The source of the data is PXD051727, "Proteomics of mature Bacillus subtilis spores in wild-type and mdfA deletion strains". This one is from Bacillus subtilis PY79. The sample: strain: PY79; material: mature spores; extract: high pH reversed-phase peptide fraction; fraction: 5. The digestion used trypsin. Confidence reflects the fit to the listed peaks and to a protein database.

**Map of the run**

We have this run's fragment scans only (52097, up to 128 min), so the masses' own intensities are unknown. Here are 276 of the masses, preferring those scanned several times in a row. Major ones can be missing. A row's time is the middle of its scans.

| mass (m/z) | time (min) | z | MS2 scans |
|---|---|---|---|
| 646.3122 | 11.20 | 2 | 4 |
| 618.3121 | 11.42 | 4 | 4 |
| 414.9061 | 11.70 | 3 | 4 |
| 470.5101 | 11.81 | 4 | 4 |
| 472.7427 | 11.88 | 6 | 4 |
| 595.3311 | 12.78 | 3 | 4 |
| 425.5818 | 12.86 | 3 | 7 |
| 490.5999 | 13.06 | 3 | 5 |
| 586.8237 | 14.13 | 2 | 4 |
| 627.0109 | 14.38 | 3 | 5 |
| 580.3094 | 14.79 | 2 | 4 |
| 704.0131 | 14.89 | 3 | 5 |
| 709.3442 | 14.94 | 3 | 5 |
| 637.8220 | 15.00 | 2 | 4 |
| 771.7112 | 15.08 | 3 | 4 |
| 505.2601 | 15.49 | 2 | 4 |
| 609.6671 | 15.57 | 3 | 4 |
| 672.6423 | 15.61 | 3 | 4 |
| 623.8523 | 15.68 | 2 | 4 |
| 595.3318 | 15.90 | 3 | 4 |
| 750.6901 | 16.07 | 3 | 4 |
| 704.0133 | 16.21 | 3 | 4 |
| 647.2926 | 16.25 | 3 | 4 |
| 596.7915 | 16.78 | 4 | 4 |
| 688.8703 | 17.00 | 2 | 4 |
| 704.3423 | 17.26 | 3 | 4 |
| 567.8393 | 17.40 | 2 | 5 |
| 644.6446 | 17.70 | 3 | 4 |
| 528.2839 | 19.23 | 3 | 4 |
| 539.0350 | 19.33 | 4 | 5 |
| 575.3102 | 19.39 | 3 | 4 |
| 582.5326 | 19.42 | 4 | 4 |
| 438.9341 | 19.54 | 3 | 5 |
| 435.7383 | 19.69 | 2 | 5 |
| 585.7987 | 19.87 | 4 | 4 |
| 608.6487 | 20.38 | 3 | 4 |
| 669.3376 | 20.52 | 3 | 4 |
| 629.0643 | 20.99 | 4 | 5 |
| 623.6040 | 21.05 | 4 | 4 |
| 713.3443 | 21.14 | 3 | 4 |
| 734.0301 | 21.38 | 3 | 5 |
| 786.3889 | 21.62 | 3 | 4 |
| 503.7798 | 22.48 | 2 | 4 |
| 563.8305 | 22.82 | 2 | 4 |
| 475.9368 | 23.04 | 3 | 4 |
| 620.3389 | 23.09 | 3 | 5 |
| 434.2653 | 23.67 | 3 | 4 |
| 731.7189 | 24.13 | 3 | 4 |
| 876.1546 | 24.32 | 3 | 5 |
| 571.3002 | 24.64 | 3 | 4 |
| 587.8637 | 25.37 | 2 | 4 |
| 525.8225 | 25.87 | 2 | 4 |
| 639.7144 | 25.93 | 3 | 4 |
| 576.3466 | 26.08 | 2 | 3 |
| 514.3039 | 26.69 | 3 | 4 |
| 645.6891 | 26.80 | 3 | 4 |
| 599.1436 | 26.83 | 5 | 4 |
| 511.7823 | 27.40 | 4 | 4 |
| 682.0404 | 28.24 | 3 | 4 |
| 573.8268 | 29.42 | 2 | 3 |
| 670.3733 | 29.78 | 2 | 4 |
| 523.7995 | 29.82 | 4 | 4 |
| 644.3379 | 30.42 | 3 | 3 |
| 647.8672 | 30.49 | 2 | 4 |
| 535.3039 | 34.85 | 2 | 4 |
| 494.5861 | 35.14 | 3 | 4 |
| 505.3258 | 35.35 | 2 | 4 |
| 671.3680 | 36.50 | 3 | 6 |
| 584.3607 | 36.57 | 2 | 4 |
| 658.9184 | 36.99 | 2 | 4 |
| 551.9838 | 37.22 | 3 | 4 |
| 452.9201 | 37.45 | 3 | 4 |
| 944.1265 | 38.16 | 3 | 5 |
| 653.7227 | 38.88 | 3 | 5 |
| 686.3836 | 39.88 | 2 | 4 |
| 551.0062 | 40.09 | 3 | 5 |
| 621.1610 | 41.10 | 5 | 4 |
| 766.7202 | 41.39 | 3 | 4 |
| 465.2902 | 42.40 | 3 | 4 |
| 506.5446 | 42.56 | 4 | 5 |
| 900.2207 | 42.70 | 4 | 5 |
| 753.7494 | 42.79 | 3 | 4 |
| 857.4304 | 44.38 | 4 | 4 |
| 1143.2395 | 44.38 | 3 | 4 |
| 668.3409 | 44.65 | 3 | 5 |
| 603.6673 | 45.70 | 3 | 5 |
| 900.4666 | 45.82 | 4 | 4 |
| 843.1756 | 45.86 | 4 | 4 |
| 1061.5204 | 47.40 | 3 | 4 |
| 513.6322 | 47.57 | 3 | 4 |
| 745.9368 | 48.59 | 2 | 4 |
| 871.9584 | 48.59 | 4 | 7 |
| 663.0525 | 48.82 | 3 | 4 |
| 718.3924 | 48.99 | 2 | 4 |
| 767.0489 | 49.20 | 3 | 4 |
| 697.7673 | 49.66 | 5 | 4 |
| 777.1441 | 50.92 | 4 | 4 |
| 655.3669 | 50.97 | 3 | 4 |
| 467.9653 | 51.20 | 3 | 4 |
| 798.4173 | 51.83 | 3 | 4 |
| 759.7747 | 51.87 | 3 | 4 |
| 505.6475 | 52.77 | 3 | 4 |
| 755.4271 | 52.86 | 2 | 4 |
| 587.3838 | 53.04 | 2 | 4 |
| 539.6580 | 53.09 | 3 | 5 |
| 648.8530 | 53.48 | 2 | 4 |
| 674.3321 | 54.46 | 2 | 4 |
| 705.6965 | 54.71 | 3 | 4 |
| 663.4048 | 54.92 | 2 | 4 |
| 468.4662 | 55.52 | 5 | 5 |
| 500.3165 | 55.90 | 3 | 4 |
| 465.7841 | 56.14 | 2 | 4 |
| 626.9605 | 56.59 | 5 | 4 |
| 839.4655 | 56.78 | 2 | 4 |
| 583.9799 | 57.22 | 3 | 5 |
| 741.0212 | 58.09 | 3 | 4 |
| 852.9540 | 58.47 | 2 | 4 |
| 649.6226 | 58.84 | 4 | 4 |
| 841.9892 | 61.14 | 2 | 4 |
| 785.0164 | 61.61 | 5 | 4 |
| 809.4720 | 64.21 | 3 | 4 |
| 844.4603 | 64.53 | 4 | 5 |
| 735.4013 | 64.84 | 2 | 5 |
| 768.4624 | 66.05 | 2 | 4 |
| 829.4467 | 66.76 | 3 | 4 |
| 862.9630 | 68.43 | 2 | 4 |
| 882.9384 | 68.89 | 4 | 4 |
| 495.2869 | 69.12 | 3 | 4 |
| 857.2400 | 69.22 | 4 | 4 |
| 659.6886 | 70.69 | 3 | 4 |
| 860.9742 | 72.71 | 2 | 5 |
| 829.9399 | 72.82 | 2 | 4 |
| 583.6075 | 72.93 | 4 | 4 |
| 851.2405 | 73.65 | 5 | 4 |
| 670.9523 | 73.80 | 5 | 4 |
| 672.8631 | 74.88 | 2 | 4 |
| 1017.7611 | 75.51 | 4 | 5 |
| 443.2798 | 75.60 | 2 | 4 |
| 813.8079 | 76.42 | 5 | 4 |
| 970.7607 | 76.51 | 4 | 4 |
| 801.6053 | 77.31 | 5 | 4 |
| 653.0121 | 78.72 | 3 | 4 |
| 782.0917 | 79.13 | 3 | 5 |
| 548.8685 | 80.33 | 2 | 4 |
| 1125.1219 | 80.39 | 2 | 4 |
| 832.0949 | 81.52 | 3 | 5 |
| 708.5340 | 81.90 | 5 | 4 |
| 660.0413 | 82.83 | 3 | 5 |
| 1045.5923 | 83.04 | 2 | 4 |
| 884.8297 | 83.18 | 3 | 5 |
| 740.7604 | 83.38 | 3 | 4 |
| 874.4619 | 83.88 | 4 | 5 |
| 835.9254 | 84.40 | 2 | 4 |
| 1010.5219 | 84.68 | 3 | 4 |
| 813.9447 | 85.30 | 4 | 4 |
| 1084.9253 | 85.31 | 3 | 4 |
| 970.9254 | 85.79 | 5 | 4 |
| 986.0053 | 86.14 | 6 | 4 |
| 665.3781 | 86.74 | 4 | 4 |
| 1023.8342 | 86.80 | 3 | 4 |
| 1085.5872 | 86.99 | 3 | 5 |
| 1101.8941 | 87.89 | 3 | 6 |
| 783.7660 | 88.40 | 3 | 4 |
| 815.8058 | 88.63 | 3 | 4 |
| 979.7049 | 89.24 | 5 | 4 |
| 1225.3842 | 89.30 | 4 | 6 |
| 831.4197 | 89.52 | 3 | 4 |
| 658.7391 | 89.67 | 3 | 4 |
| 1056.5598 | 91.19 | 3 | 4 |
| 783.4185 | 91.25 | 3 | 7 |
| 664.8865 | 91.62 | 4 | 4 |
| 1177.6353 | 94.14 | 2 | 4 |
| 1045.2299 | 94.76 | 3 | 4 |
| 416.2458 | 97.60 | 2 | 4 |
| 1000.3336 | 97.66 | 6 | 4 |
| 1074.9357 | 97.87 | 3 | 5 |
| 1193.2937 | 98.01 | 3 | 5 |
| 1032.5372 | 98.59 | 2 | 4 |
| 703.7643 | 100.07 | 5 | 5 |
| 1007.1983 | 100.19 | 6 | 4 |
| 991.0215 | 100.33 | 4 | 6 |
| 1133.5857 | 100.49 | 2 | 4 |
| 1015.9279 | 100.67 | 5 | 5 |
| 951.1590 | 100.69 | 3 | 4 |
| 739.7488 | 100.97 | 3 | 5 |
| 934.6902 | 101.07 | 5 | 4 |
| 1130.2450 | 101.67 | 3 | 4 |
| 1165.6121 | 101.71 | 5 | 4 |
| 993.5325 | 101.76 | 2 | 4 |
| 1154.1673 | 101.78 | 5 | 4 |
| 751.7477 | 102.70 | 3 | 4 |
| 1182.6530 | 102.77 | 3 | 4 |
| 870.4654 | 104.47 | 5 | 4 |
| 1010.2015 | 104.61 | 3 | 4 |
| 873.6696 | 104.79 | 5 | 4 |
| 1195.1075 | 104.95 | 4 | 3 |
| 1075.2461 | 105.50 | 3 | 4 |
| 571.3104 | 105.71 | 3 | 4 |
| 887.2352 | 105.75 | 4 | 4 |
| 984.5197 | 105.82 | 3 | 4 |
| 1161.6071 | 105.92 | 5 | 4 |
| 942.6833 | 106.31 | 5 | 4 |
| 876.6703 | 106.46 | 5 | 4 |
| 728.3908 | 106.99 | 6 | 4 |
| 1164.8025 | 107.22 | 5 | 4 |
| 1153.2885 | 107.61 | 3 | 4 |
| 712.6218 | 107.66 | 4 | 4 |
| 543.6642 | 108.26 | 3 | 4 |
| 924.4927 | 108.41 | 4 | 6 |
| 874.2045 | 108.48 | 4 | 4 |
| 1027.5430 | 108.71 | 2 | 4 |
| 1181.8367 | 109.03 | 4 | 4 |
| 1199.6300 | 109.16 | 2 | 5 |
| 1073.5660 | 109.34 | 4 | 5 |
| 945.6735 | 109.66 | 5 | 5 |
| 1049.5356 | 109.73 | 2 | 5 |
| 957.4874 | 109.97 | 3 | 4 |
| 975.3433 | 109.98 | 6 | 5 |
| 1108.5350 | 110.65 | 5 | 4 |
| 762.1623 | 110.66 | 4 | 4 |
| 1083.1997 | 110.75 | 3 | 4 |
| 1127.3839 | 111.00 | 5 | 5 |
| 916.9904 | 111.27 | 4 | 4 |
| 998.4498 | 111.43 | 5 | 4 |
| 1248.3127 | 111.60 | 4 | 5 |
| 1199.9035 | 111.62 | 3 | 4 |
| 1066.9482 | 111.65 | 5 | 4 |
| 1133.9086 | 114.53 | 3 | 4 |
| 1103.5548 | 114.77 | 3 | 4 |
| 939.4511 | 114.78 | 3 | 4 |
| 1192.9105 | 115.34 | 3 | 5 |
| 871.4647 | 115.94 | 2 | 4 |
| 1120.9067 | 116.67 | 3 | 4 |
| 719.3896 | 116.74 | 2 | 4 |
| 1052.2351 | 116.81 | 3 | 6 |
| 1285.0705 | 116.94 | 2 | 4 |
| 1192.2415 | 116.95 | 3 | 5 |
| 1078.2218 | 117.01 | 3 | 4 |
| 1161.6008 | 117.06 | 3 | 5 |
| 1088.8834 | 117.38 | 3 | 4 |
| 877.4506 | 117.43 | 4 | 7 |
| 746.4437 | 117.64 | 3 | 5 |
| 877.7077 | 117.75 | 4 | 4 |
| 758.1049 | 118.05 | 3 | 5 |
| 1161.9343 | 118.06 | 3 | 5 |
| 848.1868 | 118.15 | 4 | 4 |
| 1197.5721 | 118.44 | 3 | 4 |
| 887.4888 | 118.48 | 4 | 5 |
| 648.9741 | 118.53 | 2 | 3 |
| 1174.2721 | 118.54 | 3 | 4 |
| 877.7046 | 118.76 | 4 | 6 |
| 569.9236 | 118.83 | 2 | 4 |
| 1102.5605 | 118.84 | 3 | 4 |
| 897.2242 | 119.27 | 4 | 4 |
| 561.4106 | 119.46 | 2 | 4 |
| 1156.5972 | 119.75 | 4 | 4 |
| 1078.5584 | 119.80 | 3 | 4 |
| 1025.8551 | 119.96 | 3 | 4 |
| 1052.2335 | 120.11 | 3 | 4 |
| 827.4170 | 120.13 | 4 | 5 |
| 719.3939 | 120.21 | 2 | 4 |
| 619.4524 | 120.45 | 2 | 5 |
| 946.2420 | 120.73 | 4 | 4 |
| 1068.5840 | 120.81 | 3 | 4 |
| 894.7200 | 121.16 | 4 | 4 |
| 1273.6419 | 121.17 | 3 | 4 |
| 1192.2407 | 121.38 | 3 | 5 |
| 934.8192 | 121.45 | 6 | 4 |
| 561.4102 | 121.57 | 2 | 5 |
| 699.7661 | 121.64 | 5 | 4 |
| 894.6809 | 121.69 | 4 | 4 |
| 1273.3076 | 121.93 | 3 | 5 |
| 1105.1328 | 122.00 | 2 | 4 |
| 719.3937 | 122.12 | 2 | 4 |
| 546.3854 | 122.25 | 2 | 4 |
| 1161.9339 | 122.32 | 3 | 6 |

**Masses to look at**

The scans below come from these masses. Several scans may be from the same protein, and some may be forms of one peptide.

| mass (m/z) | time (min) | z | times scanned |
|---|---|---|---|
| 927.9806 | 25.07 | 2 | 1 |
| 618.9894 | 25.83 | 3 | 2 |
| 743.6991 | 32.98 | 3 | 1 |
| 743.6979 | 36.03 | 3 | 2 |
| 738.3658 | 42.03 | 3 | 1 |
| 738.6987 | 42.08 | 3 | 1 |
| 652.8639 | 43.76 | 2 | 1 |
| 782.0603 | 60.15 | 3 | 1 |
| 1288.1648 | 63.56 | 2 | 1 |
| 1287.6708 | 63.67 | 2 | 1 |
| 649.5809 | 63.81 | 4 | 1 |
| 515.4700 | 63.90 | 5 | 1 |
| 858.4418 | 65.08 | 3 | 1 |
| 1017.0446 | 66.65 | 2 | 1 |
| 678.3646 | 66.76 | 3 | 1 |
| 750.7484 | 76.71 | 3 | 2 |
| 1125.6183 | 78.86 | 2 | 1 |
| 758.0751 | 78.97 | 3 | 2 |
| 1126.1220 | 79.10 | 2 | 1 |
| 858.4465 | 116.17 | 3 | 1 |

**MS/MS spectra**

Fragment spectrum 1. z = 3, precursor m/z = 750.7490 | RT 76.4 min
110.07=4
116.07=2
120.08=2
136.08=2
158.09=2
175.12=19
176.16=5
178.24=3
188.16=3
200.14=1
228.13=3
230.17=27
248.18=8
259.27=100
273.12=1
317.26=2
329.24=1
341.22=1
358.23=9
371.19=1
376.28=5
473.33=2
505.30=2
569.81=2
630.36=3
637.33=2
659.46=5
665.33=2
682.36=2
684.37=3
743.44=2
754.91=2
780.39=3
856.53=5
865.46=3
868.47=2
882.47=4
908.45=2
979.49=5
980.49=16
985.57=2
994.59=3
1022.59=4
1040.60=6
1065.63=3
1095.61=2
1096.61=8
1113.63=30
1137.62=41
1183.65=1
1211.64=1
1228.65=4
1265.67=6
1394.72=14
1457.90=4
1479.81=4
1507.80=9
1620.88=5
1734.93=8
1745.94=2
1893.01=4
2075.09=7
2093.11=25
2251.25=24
Peak assignments: {"y1 +R": 175.12, "y5": 630.36, "y6 +L": 743.44, "y7 +L": 856.53, "y8 +E": 985.57, "y9 +Q": 1113.63, "y10 +D": 1228.65, "y12 +C[Carbamidomethyl]K[TMT6plex]": 1745.94, "y13 +F": 1893.01, "b1 +[TMT6plex]-Q": 358.23, "b2 +F": 505.30, "b3 +C[Carbamidomethyl]": 665.33, "b4 +K[TMT6plex]": 1022.59, "b5 +D": 1137.62, "b6 +Q": 1265.67, "b7 +E": 1394.72, "b8 +L": 1507.80, "b9 +L": 1620.88, "b10 +N": 1734.93, "y1-NH3": 158.09, "y2-NH3": 273.12, "y9-H2O": 1095.61, "y9-NH3": 1096.61, "a3": 637.33, "a4": 994.59, "a8": 1479.81, "int. LLN": 341.22, "int. QEL": 371.19, "int. FC[Carbamidomethyl]K[TMT6plex]D": 780.39, "immonium F": 120.08, "intact tag": 230.17}
Matches:
* [TMT6plex]-QFC[Carbamidomethyl]K[TMT6plex]DQELLNILDR [very strong]
Source protein: Spore coat protein F-like protein YhcQ (yhcQ, P54601)

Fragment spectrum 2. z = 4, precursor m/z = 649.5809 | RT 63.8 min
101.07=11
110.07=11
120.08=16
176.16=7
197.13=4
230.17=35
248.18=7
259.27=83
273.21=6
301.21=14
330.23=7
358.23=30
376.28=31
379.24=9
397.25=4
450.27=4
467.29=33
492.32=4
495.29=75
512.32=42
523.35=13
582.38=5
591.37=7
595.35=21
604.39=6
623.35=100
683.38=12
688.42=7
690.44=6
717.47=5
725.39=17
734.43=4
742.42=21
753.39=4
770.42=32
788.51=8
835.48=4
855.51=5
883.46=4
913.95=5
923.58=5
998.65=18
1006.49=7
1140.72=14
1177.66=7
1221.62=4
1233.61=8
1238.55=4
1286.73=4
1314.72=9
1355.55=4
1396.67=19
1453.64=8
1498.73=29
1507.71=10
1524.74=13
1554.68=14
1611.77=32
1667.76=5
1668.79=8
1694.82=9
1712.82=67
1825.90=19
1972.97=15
Peak assignments: {"y1 +K[TMT6plex]": 376.28, "y2 +F": 523.35, "y3 +C[Carbamidomethyl]": 683.38, "y6 +TAE[Cation:Na]": 1006.49, "y8 +NI": 1233.61, "y9 +Y": 1396.67, "y10 +Q": 1524.74, "y11 +S": 1611.77, "y12 +T": 1712.82, "y13 +I": 1825.90, "y14 +F": 1972.97, "b1 +[TMT6plex]-Q": 358.23, "b2 +H": 495.29, "b3 +Q": 623.35, "b4 +F": 770.42, "y10-NH3": 1507.71, "y12-H2O": 1694.82, "b4-NH3": 753.39, "a1": 330.23, "a2": 467.29, "a3": 595.35, "a4": 742.42, "immonium Q": 101.07, "immonium H": 110.07, "immonium F": 120.08, "intact tag": 230.17}
Matches:
* [TMT6plex]-QHQFITSQYNITAEC[Carbamidomethyl]FK[TMT6plex] and a sodium ion in place of a proton (+21.982 Da), position not fixed by the fragments [strong]
Source protein: Spore coat protein F-like protein YhcQ (yhcQ, P54601)

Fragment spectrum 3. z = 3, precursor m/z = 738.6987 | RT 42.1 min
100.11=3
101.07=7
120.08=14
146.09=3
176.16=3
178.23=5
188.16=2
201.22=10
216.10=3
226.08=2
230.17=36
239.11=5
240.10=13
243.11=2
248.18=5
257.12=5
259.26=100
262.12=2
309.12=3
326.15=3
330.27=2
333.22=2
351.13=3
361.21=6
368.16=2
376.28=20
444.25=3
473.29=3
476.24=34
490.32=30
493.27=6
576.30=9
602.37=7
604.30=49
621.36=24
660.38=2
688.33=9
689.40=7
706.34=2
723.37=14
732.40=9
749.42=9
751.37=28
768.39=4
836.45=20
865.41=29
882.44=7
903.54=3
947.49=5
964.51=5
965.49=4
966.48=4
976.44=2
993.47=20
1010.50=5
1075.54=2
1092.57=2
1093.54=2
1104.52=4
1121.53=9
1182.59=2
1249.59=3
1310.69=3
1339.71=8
Peak assignments: {"y1 +K[TMT6plex]": 376.28, "y2 +N": 490.32, "y3 +M": 621.36, "y4 +Q": 749.42, "y5 +S": 836.45, "y6 +Q": 964.51, "y7 +Q": 1092.57, "b1 +[TMT6plex]-M": 361.21, "b2 +D": 476.24, "b3 +Q": 604.30, "b4 +F": 751.37, "b5 +N": 865.41, "b6 +Q": 993.47, "b7 +Q": 1121.53, "b8 +Q": 1249.59, "y2-NH3": 473.29, "y4-NH3": 732.40, "y6-NH3": 947.49, "y7-NH3": 1075.54, "b6-NH3": 976.44, "a1": 333.22, "a3": 576.30, "a4": 723.37, "int. QS": 216.10, "int. NQ": 243.11, "int. QQ": 257.12, "int. FN": 262.12, "immonium Q": 101.07, "immonium F": 120.08, "intact tag": 230.17}
Matches:
* [TMT6plex]-MDQFNQQQQSQMNK[TMT6plex] selected as M+1 [very strong]
Source protein: Spore coat protein F-like protein YhcQ (yhcQ, P54601)

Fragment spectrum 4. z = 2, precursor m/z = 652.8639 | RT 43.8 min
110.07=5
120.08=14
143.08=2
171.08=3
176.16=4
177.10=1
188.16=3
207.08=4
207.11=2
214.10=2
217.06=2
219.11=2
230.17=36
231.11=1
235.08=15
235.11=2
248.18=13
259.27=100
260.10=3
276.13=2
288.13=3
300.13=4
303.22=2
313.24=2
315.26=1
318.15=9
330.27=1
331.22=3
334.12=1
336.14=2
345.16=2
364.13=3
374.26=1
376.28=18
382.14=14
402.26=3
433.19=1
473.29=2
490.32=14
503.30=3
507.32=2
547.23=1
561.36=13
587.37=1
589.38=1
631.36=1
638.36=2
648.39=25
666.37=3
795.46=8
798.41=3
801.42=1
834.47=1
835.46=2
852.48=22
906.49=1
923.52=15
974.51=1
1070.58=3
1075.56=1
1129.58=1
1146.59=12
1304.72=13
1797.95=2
Peak assignments: {"y1 +K[TMT6plex]": 376.28, "y2 +M": 507.32, "y3 +M": 638.36, "y4 +Y": 801.42, "b1 +[TMT6plex]-T": 331.22, "b2 +A": 402.26, "b3 +T": 503.30, "b4 +Y": 666.37, "a1": 303.22, "a2": 374.26, "intact tag": 230.17}
Matches:
* [TMT6plex]-TATYMMK[TMT6plex] selected as M+1 [moderate]
Source protein: Spore coat protein F-like protein YhcQ (yhcQ, P54601), if the peptide is right

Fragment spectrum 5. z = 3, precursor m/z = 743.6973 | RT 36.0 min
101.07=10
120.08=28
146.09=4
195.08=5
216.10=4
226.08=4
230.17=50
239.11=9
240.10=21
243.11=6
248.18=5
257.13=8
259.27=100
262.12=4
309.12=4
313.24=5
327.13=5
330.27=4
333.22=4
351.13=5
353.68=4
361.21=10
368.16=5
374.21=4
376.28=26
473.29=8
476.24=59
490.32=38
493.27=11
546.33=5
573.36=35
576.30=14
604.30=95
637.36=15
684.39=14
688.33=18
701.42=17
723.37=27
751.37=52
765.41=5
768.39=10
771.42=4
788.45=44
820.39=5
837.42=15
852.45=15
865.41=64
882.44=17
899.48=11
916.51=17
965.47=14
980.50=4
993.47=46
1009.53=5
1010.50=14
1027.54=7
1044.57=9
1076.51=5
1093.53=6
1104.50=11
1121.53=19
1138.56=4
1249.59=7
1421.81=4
Peak assignments: {"y1 +K[TMT6plex]": 376.28, "y2 +N": 490.32, "y3 +M[Oxidation]": 637.36, "y4 +Q": 765.41, "y5 +S": 852.45, "y6 +Q": 980.50, "b1 +[TMT6plex]-M": 361.21, "b2 +D": 476.24, "b3 +Q": 604.30, "b4 +F": 751.37, "b5 +N": 865.41, "b6 +Q": 993.47, "b7 +Q": 1121.53, "b8 +Q": 1249.59, "y2-NH3": 473.29, "y3-CH4SO": 573.36, "y4-CH4SO": 701.42, "y5-CH4SO": 788.45, "y6-CH4SO": 916.51, "y7-CH4SO": 1044.57, "b7-NH3": 1104.50, "a1": 333.22, "a3": 576.30, "a4": 723.37, "a5": 837.42, "a6": 965.47, "a7": 1093.53, "int. QS": 216.10, "int. NQ": 243.11, "int. QQ": 257.13, "int. FN": 262.12, "immonium Q": 101.07, "immonium F": 120.08, "intact tag": 230.17}
Matches:
* [TMT6plex]-MDQFNQQQQSQM[Oxidation]NK[TMT6plex] [very strong]
Source protein: Spore coat protein F-like protein YhcQ (yhcQ, P54601)

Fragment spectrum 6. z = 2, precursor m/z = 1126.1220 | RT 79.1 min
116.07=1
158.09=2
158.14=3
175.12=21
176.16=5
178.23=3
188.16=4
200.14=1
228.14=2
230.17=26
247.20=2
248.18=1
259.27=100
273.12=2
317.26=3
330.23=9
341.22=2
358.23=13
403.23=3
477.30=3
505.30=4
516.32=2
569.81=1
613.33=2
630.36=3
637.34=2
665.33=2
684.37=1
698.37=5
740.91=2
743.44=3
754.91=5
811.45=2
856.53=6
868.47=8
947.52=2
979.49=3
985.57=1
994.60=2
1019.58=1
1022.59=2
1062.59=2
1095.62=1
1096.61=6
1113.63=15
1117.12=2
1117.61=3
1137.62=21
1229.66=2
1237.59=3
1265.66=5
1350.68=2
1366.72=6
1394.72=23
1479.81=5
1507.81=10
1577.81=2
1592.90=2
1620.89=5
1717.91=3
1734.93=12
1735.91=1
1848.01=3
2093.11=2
Peak assignments: {"y1 +R": 175.12, "y3 +LD": 403.23, "y4 +I": 516.32, "y5 +N": 630.36, "y6 +L": 743.44, "y7 +L": 856.53, "y8 +E": 985.57, "y9 +Q": 1113.63, "b1 +[TMT6plex]-Q": 358.23, "b2 +F": 505.30, "b3 +C[Carbamidomethyl]": 665.33, "b4 +K[TMT6plex]": 1022.59, "b5 +D": 1137.62, "b7 +QE": 1394.72, "b8 +L": 1507.81, "b9 +L": 1620.89, "b10 +N": 1734.93, "b11 +I": 1848.01, "y1-NH3": 158.09, "y2-NH3": 273.12, "y5-NH3": 613.33, "y9-H2O": 1095.62, "y9-NH3": 1096.61, "b10-NH3": 1717.91, "a1": 330.23, "a2": 477.30, "a3": 637.34, "a4": 994.60, "a7": 1366.72, "a8": 1479.81, "a9": 1592.90, "prec-NH3²⁺": 1117.12, "int. LN-CO": 200.14, "int. LN": 228.14, "int. LLN": 341.22, "intact tag": 230.17}
Matches:
* [TMT6plex]-QFC[Carbamidomethyl]K[TMT6plex]DQELLNILDR selected as M+1 [very strong]
Source protein: Spore coat protein F-like protein YhcQ (yhcQ, P54601)

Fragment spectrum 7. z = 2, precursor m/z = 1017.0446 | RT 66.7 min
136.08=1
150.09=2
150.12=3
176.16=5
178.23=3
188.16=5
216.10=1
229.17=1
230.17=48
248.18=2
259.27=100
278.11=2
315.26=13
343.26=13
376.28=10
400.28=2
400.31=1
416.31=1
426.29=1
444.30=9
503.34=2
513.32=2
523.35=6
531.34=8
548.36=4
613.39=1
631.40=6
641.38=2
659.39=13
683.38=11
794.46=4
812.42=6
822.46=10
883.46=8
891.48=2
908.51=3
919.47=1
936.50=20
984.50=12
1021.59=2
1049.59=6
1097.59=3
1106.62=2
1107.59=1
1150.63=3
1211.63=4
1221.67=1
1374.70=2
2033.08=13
Relative to scan 2, this peptide measures about 562.22 Da lighter. The peaks in common include scan 2's y1, y2 and y3.
Peak assignments: {"y1 +K[TMT6plex]": 376.28, "y2 +F": 523.35, "y3 +C[Carbamidomethyl]": 683.38, "y4 +E": 812.42, "y5 +A": 883.46, "y6 +T": 984.50, "y7 +I": 1097.59, "y8 +N": 1211.63, "y9 +Y": 1374.70, "b1 +[TMT6plex]-I": 343.26, "b2 +T": 444.30, "b3 +S": 531.34, "b4 +Q": 659.39, "b5 +Y": 822.46, "b6 +N": 936.50, "b7 +I": 1049.59, "b8 +T": 1150.63, "b9 +A": 1221.67, "b2-H2O": 426.29, "b3-H2O": 513.32, "b4-H2O": 641.38, "b6-NH3": 919.47, "a1": 315.26, "a2": 416.31, "a3": 503.34, "a4": 631.40, "a5": 794.46, "a6": 908.51, "a7": 1021.59, "prec": 2033.08, "int. SQ": 216.10, "int. YN": 278.11, "immonium Y": 136.08, "intact tag": 230.17}
Matches:
* [TMT6plex]-ITSQYNITAEC[Carbamidomethyl]FK[TMT6plex] [very strong]
Source protein: Spore coat protein F-like protein YhcQ (yhcQ, P54601)

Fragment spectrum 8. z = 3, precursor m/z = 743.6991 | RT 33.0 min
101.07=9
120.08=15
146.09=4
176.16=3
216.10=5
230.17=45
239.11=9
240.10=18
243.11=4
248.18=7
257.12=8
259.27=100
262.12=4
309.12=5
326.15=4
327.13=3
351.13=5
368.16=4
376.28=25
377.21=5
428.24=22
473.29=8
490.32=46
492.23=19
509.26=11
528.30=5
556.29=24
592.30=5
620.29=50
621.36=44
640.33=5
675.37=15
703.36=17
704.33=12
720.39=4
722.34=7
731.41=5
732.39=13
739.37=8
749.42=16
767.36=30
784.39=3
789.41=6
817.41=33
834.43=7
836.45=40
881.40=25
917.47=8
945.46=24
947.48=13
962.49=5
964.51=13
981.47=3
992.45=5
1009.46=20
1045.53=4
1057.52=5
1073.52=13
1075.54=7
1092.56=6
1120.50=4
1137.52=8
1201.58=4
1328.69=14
Peak assignments: {"y1 +K[TMT6plex]": 376.28, "y2 +N": 490.32, "y3 +M": 621.36, "y4 +Q": 749.42, "y5 +S": 836.45, "y6 +Q": 964.51, "y7 +Q": 1092.56, "b1 +[TMT6plex]-M[Oxidation]": 377.21, "b2 +D": 492.23, "b3 +Q": 620.29, "b4 +F": 767.36, "b5 +N": 881.40, "b6 +Q": 1009.46, "b7 +Q": 1137.52, "y2-NH3": 473.29, "y4-H2O": 731.41, "y4-NH3": 732.39, "y6-NH3": 947.48, "y7-NH3": 1075.54, "b2-CH4SO": 428.24, "b3-CH4SO": 556.29, "b4-CH4SO": 703.36, "b5-CH4SO": 817.41, "b6-CH4SO": 945.46, "b7-CH4SO": 1073.52, "b7-NH3": 1120.50, "b8-CH4SO": 1201.58, "a3": 592.30, "a4": 739.37, "a6": 981.47, "int. QS": 216.10, "int. NQ": 243.11, "int. QQ": 257.12, "int. FN": 262.12, "immonium Q": 101.07, "immonium F": 120.08, "intact tag": 230.17}
Matches:
* [TMT6plex]-M[Oxidation]DQFNQQQQSQMNK[TMT6plex] [very strong]
Source protein: Spore coat protein F-like protein YhcQ (yhcQ, P54601)

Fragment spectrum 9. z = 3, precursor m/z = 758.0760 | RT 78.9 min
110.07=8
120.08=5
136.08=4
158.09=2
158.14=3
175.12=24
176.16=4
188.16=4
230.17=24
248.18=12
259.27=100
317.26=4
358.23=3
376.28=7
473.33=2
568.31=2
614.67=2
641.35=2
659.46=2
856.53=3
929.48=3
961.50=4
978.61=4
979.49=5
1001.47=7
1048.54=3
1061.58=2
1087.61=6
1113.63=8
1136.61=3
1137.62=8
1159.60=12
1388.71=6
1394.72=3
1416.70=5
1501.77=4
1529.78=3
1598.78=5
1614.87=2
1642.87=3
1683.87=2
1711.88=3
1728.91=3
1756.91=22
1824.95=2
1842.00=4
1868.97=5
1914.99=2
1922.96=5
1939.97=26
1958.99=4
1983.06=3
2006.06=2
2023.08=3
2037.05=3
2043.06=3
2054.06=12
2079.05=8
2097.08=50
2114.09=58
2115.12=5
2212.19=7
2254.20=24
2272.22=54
Against scan 1, this peptide measures about 21.98 Da heavier. Recurring here: scan 1's b1, y1, y7 and y9. Moved by the same mass: that scan's b5 to 1159.60, b7 to 1416.70, b8 to 1529.78, b9 to 1642.87, b10 to 1756.91.
Peak assignments: {"y1 +R": 175.12, "y7": 856.53, "y9 +QE": 1113.63, "y13": 1914.99, "b1 +[TMT6plex]-Q": 358.23, "b5": 1159.60, "b7 +QE": 1416.70, "b8 +L": 1529.78, "b9 +L": 1642.87, "b10 +N": 1756.91, "y1-NH3": 158.09, "a7": 1388.71, "a9": 1614.87, "a10": 1728.91, "prec²⁺": 1136.61, "prec": 2272.22, "immonium F": 120.08, "intact tag": 230.17}
Matches:
* [TMT6plex]-QFC[Carbamidomethyl]K[TMT6plex]DQELLNILDR + a sodium ion in place of a proton (+21.982 Da) (site open) [strong]
Source protein: Spore coat protein F-like protein YhcQ (yhcQ, P54601)

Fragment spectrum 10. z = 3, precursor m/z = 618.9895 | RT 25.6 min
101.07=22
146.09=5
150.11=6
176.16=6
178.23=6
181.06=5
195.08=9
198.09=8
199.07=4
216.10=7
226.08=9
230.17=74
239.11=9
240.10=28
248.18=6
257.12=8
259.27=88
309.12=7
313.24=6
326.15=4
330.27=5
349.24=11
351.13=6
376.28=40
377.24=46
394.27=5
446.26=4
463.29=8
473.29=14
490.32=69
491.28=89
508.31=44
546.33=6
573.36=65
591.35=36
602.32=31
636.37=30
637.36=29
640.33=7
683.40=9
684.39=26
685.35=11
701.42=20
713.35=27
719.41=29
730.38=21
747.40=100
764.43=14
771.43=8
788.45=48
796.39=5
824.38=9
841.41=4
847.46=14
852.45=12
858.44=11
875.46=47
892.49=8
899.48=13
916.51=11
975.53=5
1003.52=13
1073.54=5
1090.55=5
Against scan 5, this peptide measures about 374.12 Da lighter. The peaks in common include scan 5's y1, y2, y3 and y5. Shifted by that mass: that scan's b4 to 377.24 (b1 here), b5 to 491.28 (b2 here), b7 to 747.40 (b4 here), b8 to 875.46 (b5 here).
Peak assignments: {"y1 +K[TMT6plex]": 376.28, "y2 +N": 490.32, "y3 +M[Oxidation]": 637.36, "y5 +SQ": 852.45, "b1 +[TMT6plex]-F": 377.24, "b2 +N": 491.28, "b4 +QQ": 747.40, "b5 +Q": 875.46, "b6 +Q": 1003.52, "b7 +S": 1090.55, "y2-NH3": 473.29, "y3-CH4SO": 573.36, "y4-CH4SO": 701.42, "y5-CH4SO": 788.45, "y6-CH4SO": 916.51, "b3-NH3": 602.32, "b4-NH3": 730.38, "b5-NH3": 858.44, "a1": 349.24, "a2": 463.29, "a3": 591.35, "a4": 719.41, "a5": 847.46, "a6": 975.53, "int. QS-H2O": 198.09, "int. QS": 216.10, "int. QQ": 257.12, "immonium Q": 101.07, "intact tag": 230.17}
Matches:
* [TMT6plex]-FNQQQQSQM[Oxidation]NK[TMT6plex] [very strong]
Source protein: Spore coat protein F-like protein YhcQ (yhcQ, P54601)

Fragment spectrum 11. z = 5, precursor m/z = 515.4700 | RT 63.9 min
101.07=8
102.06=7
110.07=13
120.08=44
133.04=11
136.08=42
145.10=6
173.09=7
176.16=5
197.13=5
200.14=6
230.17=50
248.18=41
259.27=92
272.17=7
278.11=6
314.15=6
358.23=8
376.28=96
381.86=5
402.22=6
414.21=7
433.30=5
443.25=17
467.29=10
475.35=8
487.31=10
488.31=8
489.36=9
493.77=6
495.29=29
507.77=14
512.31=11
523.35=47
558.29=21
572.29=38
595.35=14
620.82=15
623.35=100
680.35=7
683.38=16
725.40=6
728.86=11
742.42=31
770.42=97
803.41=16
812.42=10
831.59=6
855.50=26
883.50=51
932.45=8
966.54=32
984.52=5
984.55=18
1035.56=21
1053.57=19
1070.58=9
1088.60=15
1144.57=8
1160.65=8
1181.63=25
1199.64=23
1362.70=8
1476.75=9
Relative to scan 2, the neutral mass is about 21.98 Da lighter. Recurring here: that scan's b1, b2, b3, b4, y1, y2 and y3.
Peak assignments: {"y1 +K[TMT6plex]": 376.28, "y2 +F": 523.35, "y3 +C[Carbamidomethyl]": 683.38, "y4 +E": 812.42, "b1 +[TMT6plex]-Q": 358.23, "b2 +H": 495.29, "b3 +Q": 623.35, "b4 +F": 770.42, "b5 +I": 883.50, "b6 +T": 984.55, "b8 +SQ": 1199.64, "b9 +Y": 1362.70, "b10 +N": 1476.75, "b6-H2O": 966.54, "b7-H2O": 1053.57, "b8-H2O": 1181.63, "a2": 467.29, "a3": 595.35, "a4": 742.42, "a5": 855.50, "int. TA-CO": 145.10, "int. TA": 173.09, "int. YN": 278.11, "immonium Q": 101.07, "immonium E": 102.06, "immonium H": 110.07, "immonium F": 120.08, "immonium C(cam)": 133.04, "immonium Y": 136.08, "intact tag": 230.17}
Matches:
* [TMT6plex]-QHQFITSQYNITAEC[Carbamidomethyl]FK[TMT6plex] [very strong]
Source protein: Spore coat protein F-like protein YhcQ (yhcQ, P54601)

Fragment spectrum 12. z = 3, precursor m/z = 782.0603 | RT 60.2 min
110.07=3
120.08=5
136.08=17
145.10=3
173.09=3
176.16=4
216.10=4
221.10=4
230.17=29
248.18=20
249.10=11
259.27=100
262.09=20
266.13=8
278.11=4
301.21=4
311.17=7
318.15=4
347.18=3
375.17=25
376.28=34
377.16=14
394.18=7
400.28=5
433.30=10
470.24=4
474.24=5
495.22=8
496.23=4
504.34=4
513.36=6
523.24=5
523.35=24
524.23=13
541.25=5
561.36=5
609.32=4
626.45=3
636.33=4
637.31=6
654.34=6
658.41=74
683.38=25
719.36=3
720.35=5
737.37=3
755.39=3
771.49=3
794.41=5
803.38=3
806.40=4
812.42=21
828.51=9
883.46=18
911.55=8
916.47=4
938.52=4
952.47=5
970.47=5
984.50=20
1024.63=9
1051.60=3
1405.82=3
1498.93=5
Compared with scan 11, the neutral mass is about 229.15 Da lighter. The peaks in common include that scan's y1, y2, y3 and y4. Shifted by that mass: that scan's b3 to 394.18, b4 to 541.25, b5 to 654.34, b6 to 755.39, b8 to 970.47.
Peak assignments: {"y1 +K[TMT6plex]": 376.28, "y2 +F": 523.35, "y3 +C[Carbamidomethyl]": 683.38, "y4 +E": 812.42, "y5 +A": 883.46, "y6 +T": 984.50, "b2 +QH": 266.13, "b3 +Q": 394.18, "b4 +F": 541.25, "b5 +I": 654.34, "b6 +T": 755.39, "b8 +SQ": 970.47, "y4-H2O": 794.41, "b2-NH3": 249.10, "b3-NH3": 377.16, "b4-H2O": 523.24, "b4-NH3": 524.23, "b5-H2O": 636.33, "b5-NH3": 637.31, "b6-H2O": 737.37, "b8-H2O": 952.47, "immonium H": 110.07, "immonium F": 120.08, "immonium Y": 136.08, "intact tag": 230.17}
Matches:
* QHQFITSQYNITAEC[Carbamidomethyl]FK[TMT6plex] [very strong]
Source protein: Spore coat protein F-like protein YhcQ (yhcQ, P54601)

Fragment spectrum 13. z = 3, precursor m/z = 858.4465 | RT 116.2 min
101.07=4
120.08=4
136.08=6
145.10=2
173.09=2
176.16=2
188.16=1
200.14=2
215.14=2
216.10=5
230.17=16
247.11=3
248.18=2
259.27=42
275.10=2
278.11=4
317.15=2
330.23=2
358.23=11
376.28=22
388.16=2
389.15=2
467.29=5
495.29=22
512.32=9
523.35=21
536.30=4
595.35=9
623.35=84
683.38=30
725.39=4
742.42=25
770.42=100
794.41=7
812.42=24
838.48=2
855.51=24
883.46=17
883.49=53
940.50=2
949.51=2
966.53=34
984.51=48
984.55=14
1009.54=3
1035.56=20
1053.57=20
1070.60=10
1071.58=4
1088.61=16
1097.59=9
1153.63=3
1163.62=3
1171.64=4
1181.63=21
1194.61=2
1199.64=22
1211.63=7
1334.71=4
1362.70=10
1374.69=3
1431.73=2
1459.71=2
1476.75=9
Same neutral mass as scan 11, at another charge, but 52 min later. Shared peaks include scan 11's b6, b8, b9, b10, y1, y2, y3 and y4.
Peak assignments: {"y1 +K[TMT6plex]": 376.28, "y2 +F": 523.35, "y3 +C[Carbamidomethyl]": 683.38, "y4 +E": 812.42, "y5 +A": 883.46, "y6 +T": 984.51, "y7 +I": 1097.59, "y8 +N": 1211.63, "y9 +Y": 1374.69, "b1 +[TMT6plex]-Q": 358.23, "b2 +H": 495.29, "b3 +Q": 623.35, "b4 +F": 770.42, "b5 +I": 883.49, "b6 +T": 984.55, "b7 +S": 1071.58, "b7²⁺": 536.30, "b8 +Q": 1199.64, "b9 +Y": 1362.70, "b10 +N": 1476.75, "y4-H2O": 794.41, "y8-NH3": 1194.61, "b6-H2O": 966.53, "b7-H2O": 1053.57, "b8-H2O": 1181.63, "b10-NH3": 1459.71, "a1": 330.23, "a2": 467.29, "a3": 595.35, "a4": 742.42, "a5": 855.51, "a8": 1171.64, "a9": 1334.71, "int. TA-CO": 145.10, "int. TA": 173.09, "int. IT": 215.14, "int. SQ": 216.10, "int. YN": 278.11, "int. TSQ": 317.15, "immonium Q": 101.07, "immonium F": 120.08, "immonium Y": 136.08, "intact tag": 230.17}
Matches:
* [TMT6plex]-QHQFITSQYNITAEC[Carbamidomethyl]FK[TMT6plex] [very strong]
Source protein: Spore coat protein F-like protein YhcQ (yhcQ, P54601)

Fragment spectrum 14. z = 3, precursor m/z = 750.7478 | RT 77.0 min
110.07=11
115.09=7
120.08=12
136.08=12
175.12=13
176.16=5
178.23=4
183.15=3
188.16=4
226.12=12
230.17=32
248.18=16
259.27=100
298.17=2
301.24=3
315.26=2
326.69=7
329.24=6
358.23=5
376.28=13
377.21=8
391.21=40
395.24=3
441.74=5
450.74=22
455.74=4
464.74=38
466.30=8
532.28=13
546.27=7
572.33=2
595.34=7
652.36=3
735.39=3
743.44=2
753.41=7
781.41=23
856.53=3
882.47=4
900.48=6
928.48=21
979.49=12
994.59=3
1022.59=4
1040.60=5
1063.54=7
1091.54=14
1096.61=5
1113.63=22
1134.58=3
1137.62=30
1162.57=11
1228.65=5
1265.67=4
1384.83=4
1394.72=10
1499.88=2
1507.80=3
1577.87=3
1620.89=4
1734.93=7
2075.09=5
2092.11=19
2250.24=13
Same precursor as scan 1. Recurring here: that scan's b8, b9, b10, y1, y6, y7, y9 and y10.
Peak assignments: {"y1 +R": 175.12, "y6": 743.44, "y7 +L": 856.53, "y9 +QE": 1113.63, "y10 +D": 1228.65, "b1 +[TMT6plex]-Q": 358.23, "b4 +FC[Carbamidomethyl]K[TMT6plex]": 1022.59, "b5 +D": 1137.62, "b6 +Q": 1265.67, "b7 +E": 1394.72, "b8 +L": 1507.80, "b9 +L": 1620.89, "b10 +N": 1734.93, "y9-NH3": 1096.61, "a4": 994.59, "prec": 2250.24, "immonium F": 120.08, "intact tag": 230.17}
Matches:
* [TMT6plex]-QFC[Carbamidomethyl]K[TMT6plex]DQELLNILDR [very strong]
Source protein: Spore coat protein F-like protein YhcQ (yhcQ, P54601)

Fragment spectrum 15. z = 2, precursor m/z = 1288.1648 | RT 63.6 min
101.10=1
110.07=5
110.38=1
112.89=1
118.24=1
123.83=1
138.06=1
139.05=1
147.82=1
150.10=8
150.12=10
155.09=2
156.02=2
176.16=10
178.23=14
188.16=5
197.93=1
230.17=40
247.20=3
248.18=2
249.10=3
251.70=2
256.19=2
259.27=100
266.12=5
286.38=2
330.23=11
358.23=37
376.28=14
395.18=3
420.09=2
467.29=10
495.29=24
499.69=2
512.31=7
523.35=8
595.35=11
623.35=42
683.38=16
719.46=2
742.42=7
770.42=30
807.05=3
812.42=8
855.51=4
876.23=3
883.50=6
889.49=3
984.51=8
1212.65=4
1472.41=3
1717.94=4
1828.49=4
Peak assignments: {"y1 +K[TMT6plex]": 376.28, "y2 +F": 523.35, "y3 +C[Carbamidomethyl]": 683.38, "y4 +E": 812.42, "y6 +TA": 984.51, "b1 +[TMT6plex]-Q": 358.23, "b2 +H": 495.29, "b3 +Q": 623.35, "b4 +F": 770.42, "b5 +I": 883.50, "a1": 330.23, "a2": 467.29, "a3": 595.35, "a4": 742.42, "a5": 855.51, "int. HQ": 266.12, "immonium H": 110.07, "intact tag": 230.17}
Matches:
* [TMT6plex]-QHQFITSQYNITAEC[Carbamidomethyl]FK[TMT6plex] selected as M+2 [strong]
Source protein: Spore coat protein F-like protein YhcQ (yhcQ, P54601)

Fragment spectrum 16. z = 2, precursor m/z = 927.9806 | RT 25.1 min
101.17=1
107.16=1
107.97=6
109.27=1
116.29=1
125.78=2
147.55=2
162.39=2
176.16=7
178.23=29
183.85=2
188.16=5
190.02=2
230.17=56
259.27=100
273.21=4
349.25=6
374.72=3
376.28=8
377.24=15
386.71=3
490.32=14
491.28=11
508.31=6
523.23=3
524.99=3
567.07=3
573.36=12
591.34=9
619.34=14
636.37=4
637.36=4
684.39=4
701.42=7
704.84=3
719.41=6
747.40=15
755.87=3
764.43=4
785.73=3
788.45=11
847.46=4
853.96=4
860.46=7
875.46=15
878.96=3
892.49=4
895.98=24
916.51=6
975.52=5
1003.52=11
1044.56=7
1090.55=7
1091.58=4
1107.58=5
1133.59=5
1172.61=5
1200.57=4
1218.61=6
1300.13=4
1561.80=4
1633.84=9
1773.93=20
Same neutral mass as scan 10, at another charge. Recurring here: scan 10's b2, b4, b5, b6, b7, y1, y2 and y3.
Peak assignments: {"y1 +K[TMT6plex]": 376.28, "y2 +N": 490.32, "y3 +M[Oxidation]": 637.36, "b1 +[TMT6plex]-F": 377.24, "b2 +N": 491.28, "b3 +Q": 619.34, "b4 +Q": 747.40, "b5 +Q": 875.46, "b6 +Q": 1003.52, "b7 +S": 1090.55, "b8 +Q": 1218.61, "y3-CH4SO": 573.36, "y4-CH4SO": 701.42, "y5-CH4SO": 788.45, "y6-CH4SO": 916.51, "y7-CH4SO": 1044.56, "a1": 349.25, "a3": 591.34, "a4": 719.41, "a5": 847.46, "a6": 975.52, "prec-CH4SO²⁺": 895.98, "intact tag": 230.17}
Matches:
* [TMT6plex]-FNQQQQSQM[Oxidation]NK[TMT6plex] [very strong]
Source protein: Spore coat protein F-like protein YhcQ (yhcQ, P54601)

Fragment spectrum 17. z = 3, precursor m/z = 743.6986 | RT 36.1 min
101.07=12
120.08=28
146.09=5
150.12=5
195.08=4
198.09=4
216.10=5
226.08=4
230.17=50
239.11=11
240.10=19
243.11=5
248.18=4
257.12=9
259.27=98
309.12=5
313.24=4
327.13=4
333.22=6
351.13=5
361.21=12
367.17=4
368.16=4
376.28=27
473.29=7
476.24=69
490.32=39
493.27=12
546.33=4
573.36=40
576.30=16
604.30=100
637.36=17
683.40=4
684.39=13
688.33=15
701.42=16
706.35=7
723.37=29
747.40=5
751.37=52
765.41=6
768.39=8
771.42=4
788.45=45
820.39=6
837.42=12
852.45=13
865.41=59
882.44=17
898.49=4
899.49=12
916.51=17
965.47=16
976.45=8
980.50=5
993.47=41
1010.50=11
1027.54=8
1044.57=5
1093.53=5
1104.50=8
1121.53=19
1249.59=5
The same precursor as scan 5 and at about the same time. Recurring here: that scan's b7, b8, y1, y2, y3, y4, y5 and y6.
Peak assignments: {"y1 +K[TMT6plex]": 376.28, "y2 +N": 490.32, "y3 +M[Oxidation]": 637.36, "y4 +Q": 765.41, "y5 +S": 852.45, "y6 +Q": 980.50, "b1 +[TMT6plex]-M": 361.21, "b2 +D": 476.24, "b3 +Q": 604.30, "b4 +F": 751.37, "b5 +N": 865.41, "b6 +Q": 993.47, "b7 +Q": 1121.53, "b8 +Q": 1249.59, "y2-NH3": 473.29, "y3-CH4SO": 573.36, "y4-CH4SO": 701.42, "y4-H2O": 747.40, "y5-CH4SO": 788.45, "y6-CH4SO": 916.51, "y7-CH4SO": 1044.57, "b6-NH3": 976.45, "b7-NH3": 1104.50, "a1": 333.22, "a3": 576.30, "a4": 723.37, "a5": 837.42, "a6": 965.47, "a7": 1093.53, "int. QS-H2O": 198.09, "int. QS": 216.10, "int. NQ": 243.11, "int. QQ": 257.12, "immonium Q": 101.07, "immonium F": 120.08, "intact tag": 230.17}
Matches:
* [TMT6plex]-MDQFNQQQQSQM[Oxidation]NK[TMT6plex] [very strong]
Source protein: Spore coat protein F-like protein YhcQ (yhcQ, P54601)

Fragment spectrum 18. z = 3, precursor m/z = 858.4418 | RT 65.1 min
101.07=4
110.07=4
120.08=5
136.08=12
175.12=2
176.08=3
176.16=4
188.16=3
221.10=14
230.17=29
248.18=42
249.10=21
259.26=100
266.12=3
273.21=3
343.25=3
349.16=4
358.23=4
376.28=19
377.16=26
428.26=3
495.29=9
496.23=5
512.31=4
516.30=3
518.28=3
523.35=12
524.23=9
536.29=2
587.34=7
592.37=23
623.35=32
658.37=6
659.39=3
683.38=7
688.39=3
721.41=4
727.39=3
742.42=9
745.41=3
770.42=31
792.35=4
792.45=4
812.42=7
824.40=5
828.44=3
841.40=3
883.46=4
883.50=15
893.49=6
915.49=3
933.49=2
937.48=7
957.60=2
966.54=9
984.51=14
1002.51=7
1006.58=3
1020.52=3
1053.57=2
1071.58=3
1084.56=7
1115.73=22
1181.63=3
Same neutral mass as scan 11, at another charge. The peaks in common include scan 11's b2, b3, b4, b5, y1, y2, y3 and y4.
Peak assignments: {"y1 +K[TMT6plex]": 376.28, "y2 +F": 523.35, "y3 +C[Carbamidomethyl]": 683.38, "y4 +E": 812.42, "y5 +A": 883.46, "y6 +T": 984.51, "b1 +[TMT6plex]-Q": 358.23, "b2 +H": 495.29, "b3 +Q": 623.35, "b4 +F": 770.42, "b5 +I": 883.50, "b7 +TS": 1071.58, "b7²⁺": 536.29, "b6-H2O": 966.54, "b7-H2O": 1053.57, "b8-H2O": 1181.63, "a4": 742.42, "immonium Q": 101.07, "immonium H": 110.07, "immonium F": 120.08, "immonium Y": 136.08, "intact tag": 230.17}
Matches:
* [TMT6plex]-QHQFITSQYNITAEC[Carbamidomethyl]FK[TMT6plex] [very strong]
Source protein: Spore coat protein F-like protein YhcQ (yhcQ, P54601)

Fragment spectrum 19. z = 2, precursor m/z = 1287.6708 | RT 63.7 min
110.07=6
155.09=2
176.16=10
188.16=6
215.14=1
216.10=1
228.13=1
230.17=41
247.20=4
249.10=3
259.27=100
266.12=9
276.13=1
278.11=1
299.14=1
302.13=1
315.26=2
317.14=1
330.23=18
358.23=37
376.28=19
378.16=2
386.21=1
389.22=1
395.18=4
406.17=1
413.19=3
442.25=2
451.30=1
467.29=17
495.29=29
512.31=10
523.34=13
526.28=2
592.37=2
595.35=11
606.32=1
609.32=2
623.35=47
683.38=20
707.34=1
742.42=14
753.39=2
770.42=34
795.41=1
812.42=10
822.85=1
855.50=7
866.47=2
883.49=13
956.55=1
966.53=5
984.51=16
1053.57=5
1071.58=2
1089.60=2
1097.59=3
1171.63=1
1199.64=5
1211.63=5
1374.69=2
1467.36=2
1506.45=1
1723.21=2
Peak assignments: {"y1 +K[TMT6plex]": 376.28, "y2 +F": 523.34, "y3 +C[Carbamidomethyl]": 683.38, "y4 +E": 812.42, "y6 +TA": 984.51, "y7 +I": 1097.59, "y8 +N": 1211.63, "y8²⁺": 606.32, "y9 +Y": 1374.69, "b1 +[TMT6plex]-Q": 358.23, "b2 +H": 495.29, "b3 +Q": 623.35, "b4 +F": 770.42, "b5 +I": 883.49, "b7 +TS": 1071.58, "b8 +Q": 1199.64, "b4-NH3": 753.39, "b5-NH3": 866.47, "b6-H2O": 966.53, "b7-H2O": 1053.57, "a1": 330.23, "a2": 467.29, "a3": 595.35, "a4": 742.42, "a5": 855.50, "int. IT": 215.14, "int. SQ": 216.10, "int. NI": 228.13, "int. HQ": 266.12, "int. QF": 276.13, "int. YN": 278.11, "int. TSQ-H2O": 299.14, "int. TSQ": 317.14, "int. QFI": 389.22, "int. QYN": 406.17, "int. HQF": 413.19, "int. HQFI": 526.28, "immonium H": 110.07, "intact tag": 230.17}
Matches:
* [TMT6plex]-QHQFITSQYNITAEC[Carbamidomethyl]FK[TMT6plex] selected as M+1 [very strong]
Source protein: Spore coat protein F-like protein YhcQ (yhcQ, P54601)

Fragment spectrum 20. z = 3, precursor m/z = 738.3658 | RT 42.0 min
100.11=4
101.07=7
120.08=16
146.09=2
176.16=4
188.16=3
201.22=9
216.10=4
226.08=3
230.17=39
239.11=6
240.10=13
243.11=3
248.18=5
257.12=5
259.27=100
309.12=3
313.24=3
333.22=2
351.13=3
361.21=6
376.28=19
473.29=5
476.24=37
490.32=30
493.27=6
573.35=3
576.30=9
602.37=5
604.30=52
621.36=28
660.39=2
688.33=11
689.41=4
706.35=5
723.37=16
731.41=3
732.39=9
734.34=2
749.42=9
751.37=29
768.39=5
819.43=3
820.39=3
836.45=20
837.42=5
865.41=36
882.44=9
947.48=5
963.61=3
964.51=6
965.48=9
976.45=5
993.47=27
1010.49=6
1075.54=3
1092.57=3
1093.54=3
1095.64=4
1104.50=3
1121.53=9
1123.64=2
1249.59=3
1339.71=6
Against scan 5, the neutral mass is about 15.99 Da lighter. Recurring here: that scan's b3, b4, b5, b6, b7, b8, y1 and y2. Shifted by that mass: scan 5's y3 to 621.36, y4 to 749.42, y5 to 836.45, y6 to 964.51.
Peak assignments: {"y1 +K[TMT6plex]": 376.28, "y2 +N": 490.32, "y3 +M": 621.36, "y4 +Q": 749.42, "y5 +S": 836.45, "y6 +Q": 964.51, "y7 +Q": 1092.57, "b1 +[TMT6plex]-M": 361.21, "b2 +D": 476.24, "b3 +Q": 604.30, "b4 +F": 751.37, "b5 +N": 865.41, "b6 +Q": 993.47, "b7 +Q": 1121.53, "b8 +Q": 1249.59, "y2-NH3": 473.29, "y4-H2O": 731.41, "y4-NH3": 732.39, "y5-NH3": 819.43, "y6-NH3": 947.48, "y7-NH3": 1075.54, "b4-NH3": 734.34, "b6-NH3": 976.45, "b7-NH3": 1104.50, "a1": 333.22, "a3": 576.30, "a4": 723.37, "a6": 965.48, "a7": 1093.54, "int. QS": 216.10, "int. NQ": 243.11, "int. QQ": 257.12, "immonium Q": 101.07, "immonium F": 120.08, "intact tag": 230.17}
Matches:
* [TMT6plex]-MDQFNQQQQSQMNK[TMT6plex] [very strong]
Source protein: Spore coat protein F-like protein YhcQ (yhcQ, P54601)

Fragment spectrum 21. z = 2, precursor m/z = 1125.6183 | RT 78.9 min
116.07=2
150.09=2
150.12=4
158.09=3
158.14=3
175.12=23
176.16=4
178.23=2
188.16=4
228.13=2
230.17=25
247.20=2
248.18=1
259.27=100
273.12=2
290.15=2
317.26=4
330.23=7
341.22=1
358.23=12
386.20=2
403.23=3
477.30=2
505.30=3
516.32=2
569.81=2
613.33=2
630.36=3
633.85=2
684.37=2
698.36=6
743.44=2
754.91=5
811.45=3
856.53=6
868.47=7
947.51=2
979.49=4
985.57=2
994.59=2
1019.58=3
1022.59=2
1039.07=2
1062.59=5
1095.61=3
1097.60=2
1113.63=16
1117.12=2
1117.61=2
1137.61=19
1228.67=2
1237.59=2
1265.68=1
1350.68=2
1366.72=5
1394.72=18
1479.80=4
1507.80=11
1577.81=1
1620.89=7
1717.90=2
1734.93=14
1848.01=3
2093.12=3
The same neutral mass as scan 14, at another charge, but 2 min later. Recurring here: scan 14's b8, b9, b10, y1, y6, y7, y9 and y10.
Peak assignments: {"y1 +R": 175.12, "y2 +D": 290.15, "y3 +L": 403.23, "y4 +I": 516.32, "y5 +N": 630.36, "y6 +L": 743.44, "y7 +L": 856.53, "y8 +E": 985.57, "y9 +Q": 1113.63, "y10 +D": 1228.67, "b1 +[TMT6plex]-Q": 358.23, "b2 +F": 505.30, "b4 +C[Carbamidomethyl]K[TMT6plex]": 1022.59, "b5 +D": 1137.61, "b6 +Q": 1265.68, "b7 +E": 1394.72, "b8 +L": 1507.80, "b9 +L": 1620.89, "b10 +N": 1734.93, "b11 +I": 1848.01, "y1-NH3": 158.09, "y2-NH3": 273.12, "y3-NH3": 386.20, "y5-NH3": 613.33, "b10-NH3": 1717.90, "a1": 330.23, "a2": 477.30, "a4": 994.59, "a7": 1366.72, "a8": 1479.80, "int. LN": 228.13, "int. LLN": 341.22, "intact tag": 230.17}
Matches:
* [TMT6plex]-QFC[Carbamidomethyl]K[TMT6plex]DQELLNILDR [very strong]
Source protein: Spore coat protein F-like protein YhcQ (yhcQ, P54601)

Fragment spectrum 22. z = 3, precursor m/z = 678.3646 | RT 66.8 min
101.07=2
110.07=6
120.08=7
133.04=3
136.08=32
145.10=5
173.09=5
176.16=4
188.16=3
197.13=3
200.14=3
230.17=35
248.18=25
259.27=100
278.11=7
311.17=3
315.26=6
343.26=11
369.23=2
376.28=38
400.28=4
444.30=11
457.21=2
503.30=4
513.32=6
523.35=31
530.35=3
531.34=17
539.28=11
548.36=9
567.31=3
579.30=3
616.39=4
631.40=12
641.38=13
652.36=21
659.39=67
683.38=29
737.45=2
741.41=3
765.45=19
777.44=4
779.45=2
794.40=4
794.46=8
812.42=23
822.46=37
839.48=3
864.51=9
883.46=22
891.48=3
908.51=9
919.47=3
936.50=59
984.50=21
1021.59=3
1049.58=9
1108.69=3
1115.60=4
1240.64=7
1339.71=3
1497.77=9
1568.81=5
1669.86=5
Same neutral mass as scan 7, in a different charge state and at about the same time. Recurring here: that scan's b6, b7, y1, y2, y3, y4, y5 and y6.
Peak assignments: {"y1 +K[TMT6plex]": 376.28, "y2 +F": 523.35, "y3 +C[Carbamidomethyl]": 683.38, "y4 +E": 812.42, "y5 +A": 883.46, "y6 +T": 984.50, "b1 +[TMT6plex]-I": 343.26, "b2 +T": 444.30, "b3 +S": 531.34, "b4 +Q": 659.39, "b5 +Y": 822.46, "b6 +N": 936.50, "b7 +I": 1049.58, "y4-H2O": 794.40, "b3-H2O": 513.32, "b4-H2O": 641.38, "b6-NH3": 919.47, "a1": 315.26, "a4": 631.40, "a5": 794.46, "a6": 908.51, "a7": 1021.59, "int. TA-CO": 145.10, "int. TA": 173.09, "int. YN": 278.11, "immonium Q": 101.07, "immonium F": 120.08, "immonium C(cam)": 133.04, "immonium Y": 136.08, "intact tag": 230.17}
Matches:
* [TMT6plex]-ITSQYNITAEC[Carbamidomethyl]FK[TMT6plex] [very strong]
Source protein: Spore coat protein F-like protein YhcQ (yhcQ, P54601)

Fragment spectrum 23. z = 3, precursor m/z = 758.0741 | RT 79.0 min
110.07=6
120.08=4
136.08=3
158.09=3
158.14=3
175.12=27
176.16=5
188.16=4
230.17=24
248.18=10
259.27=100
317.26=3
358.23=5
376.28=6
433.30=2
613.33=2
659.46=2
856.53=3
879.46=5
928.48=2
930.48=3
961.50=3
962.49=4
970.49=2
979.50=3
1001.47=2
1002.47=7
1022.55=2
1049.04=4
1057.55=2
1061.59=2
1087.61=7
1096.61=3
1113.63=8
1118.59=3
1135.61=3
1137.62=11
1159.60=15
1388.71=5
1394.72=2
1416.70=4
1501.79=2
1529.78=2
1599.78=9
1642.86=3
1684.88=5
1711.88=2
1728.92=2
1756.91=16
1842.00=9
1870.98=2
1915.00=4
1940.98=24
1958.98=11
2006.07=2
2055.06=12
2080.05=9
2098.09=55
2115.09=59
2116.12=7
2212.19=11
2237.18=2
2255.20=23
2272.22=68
Same precursor as scan 9 and at about the same time. The peaks in common include that scan's b7, b8, b9, b10, y1, y7, y9 and y13.
Peak assignments: {"y1 +R": 175.12, "y7": 856.53, "y9 +QE": 1113.63, "y13": 1915.00, "b1 +[TMT6plex]-Q": 358.23, "b5": 1159.60, "b7 +QE": 1416.70, "b8 +L": 1529.78, "b9 +L": 1642.86, "b10 +N": 1756.91, "y1-NH3": 158.09, "y5-NH3": 613.33, "y9-NH3": 1096.61, "a7": 1388.71, "a8": 1501.79, "a10": 1728.92, "prec": 2272.22, "immonium F": 120.08, "intact tag": 230.17}
Matches:
* [TMT6plex]-QFC[Carbamidomethyl]K[TMT6plex]DQELLNILDR plus a sodium ion in place of a proton (+21.982 Da), site not determined [strong]
Source protein: Spore coat protein F-like protein YhcQ (yhcQ, P54601)

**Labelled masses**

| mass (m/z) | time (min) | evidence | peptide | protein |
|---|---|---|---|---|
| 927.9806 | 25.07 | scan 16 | [TMT6plex]-FNQQQQSQM[Oxidation]NK[TMT6plex] | yhcQ |
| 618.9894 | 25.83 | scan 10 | [TMT6plex]-FNQQQQSQM[Oxidation]NK[TMT6plex] | yhcQ |
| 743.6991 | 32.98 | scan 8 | [TMT6plex]-M[Oxidation]DQFNQQQQSQMNK[TMT6plex] | yhcQ |
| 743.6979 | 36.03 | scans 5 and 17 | [TMT6plex]-MDQFNQQQQSQM[Oxidation]NK[TMT6plex] | yhcQ |
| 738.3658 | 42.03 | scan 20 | [TMT6plex]-MDQFNQQQQSQMNK[TMT6plex] | yhcQ |
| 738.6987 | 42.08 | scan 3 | [TMT6plex]-MDQFNQQQQSQMNK[TMT6plex] selected as M+1 | yhcQ |
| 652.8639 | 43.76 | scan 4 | [TMT6plex]-TATYMMK[TMT6plex] selected as M+1 (uncertain) | yhcQ, if the peptide is right |
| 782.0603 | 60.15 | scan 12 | QHQFITSQYNITAEC[Carbamidomethyl]FK[TMT6plex] | yhcQ |
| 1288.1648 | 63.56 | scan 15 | [TMT6plex]-QHQFITSQYNITAEC[Carbamidomethyl]FK[TMT6plex] selected as M+2 | yhcQ |
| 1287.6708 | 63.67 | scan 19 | [TMT6plex]-QHQFITSQYNITAEC[Carbamidomethyl]FK[TMT6plex] selected as M+1 | yhcQ |
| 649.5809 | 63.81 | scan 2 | [TMT6plex]-QHQFITSQYNITAEC[Carbamidomethyl]FK[TMT6plex], carrying a sodium ion in place of a proton (+21.982 Da) at an undetermined site | yhcQ |
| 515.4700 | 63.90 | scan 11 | [TMT6plex]-QHQFITSQYNITAEC[Carbamidomethyl]FK[TMT6plex] | yhcQ |
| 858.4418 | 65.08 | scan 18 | [TMT6plex]-QHQFITSQYNITAEC[Carbamidomethyl]FK[TMT6plex] | yhcQ |
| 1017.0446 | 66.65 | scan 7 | [TMT6plex]-ITSQYNITAEC[Carbamidomethyl]FK[TMT6plex] | yhcQ |
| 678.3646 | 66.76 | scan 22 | [TMT6plex]-ITSQYNITAEC[Carbamidomethyl]FK[TMT6plex] | yhcQ |
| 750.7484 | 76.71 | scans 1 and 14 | [TMT6plex]-QFC[Carbamidomethyl]K[TMT6plex]DQELLNILDR | yhcQ |
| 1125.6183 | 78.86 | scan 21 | [TMT6plex]-QFC[Carbamidomethyl]K[TMT6plex]DQELLNILDR | yhcQ |
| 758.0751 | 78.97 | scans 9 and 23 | [TMT6plex]-QFC[Carbamidomethyl]K[TMT6plex]DQELLNILDR with a sodium ion in place of a proton (+21.982 Da) (unlocalised) | yhcQ |
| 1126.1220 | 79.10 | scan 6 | [TMT6plex]-QFC[Carbamidomethyl]K[TMT6plex]DQELLNILDR selected as M+1 | yhcQ |
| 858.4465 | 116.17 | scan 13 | [TMT6plex]-QHQFITSQYNITAEC[Carbamidomethyl]FK[TMT6plex] | yhcQ |

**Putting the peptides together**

- Scans 1, 2, 3, 5, 6, 7, 8, 9, 10, 11, 12, 13, 14, 15, 16, 17, 18, 19, 20, 21, 22 and 23: 5 peptides of Spore coat protein F-like protein YhcQ (yhcQ, P54601). These scans cover residues 1-14 and 51-81 of its 217 residues. Scan 4 may belong here too.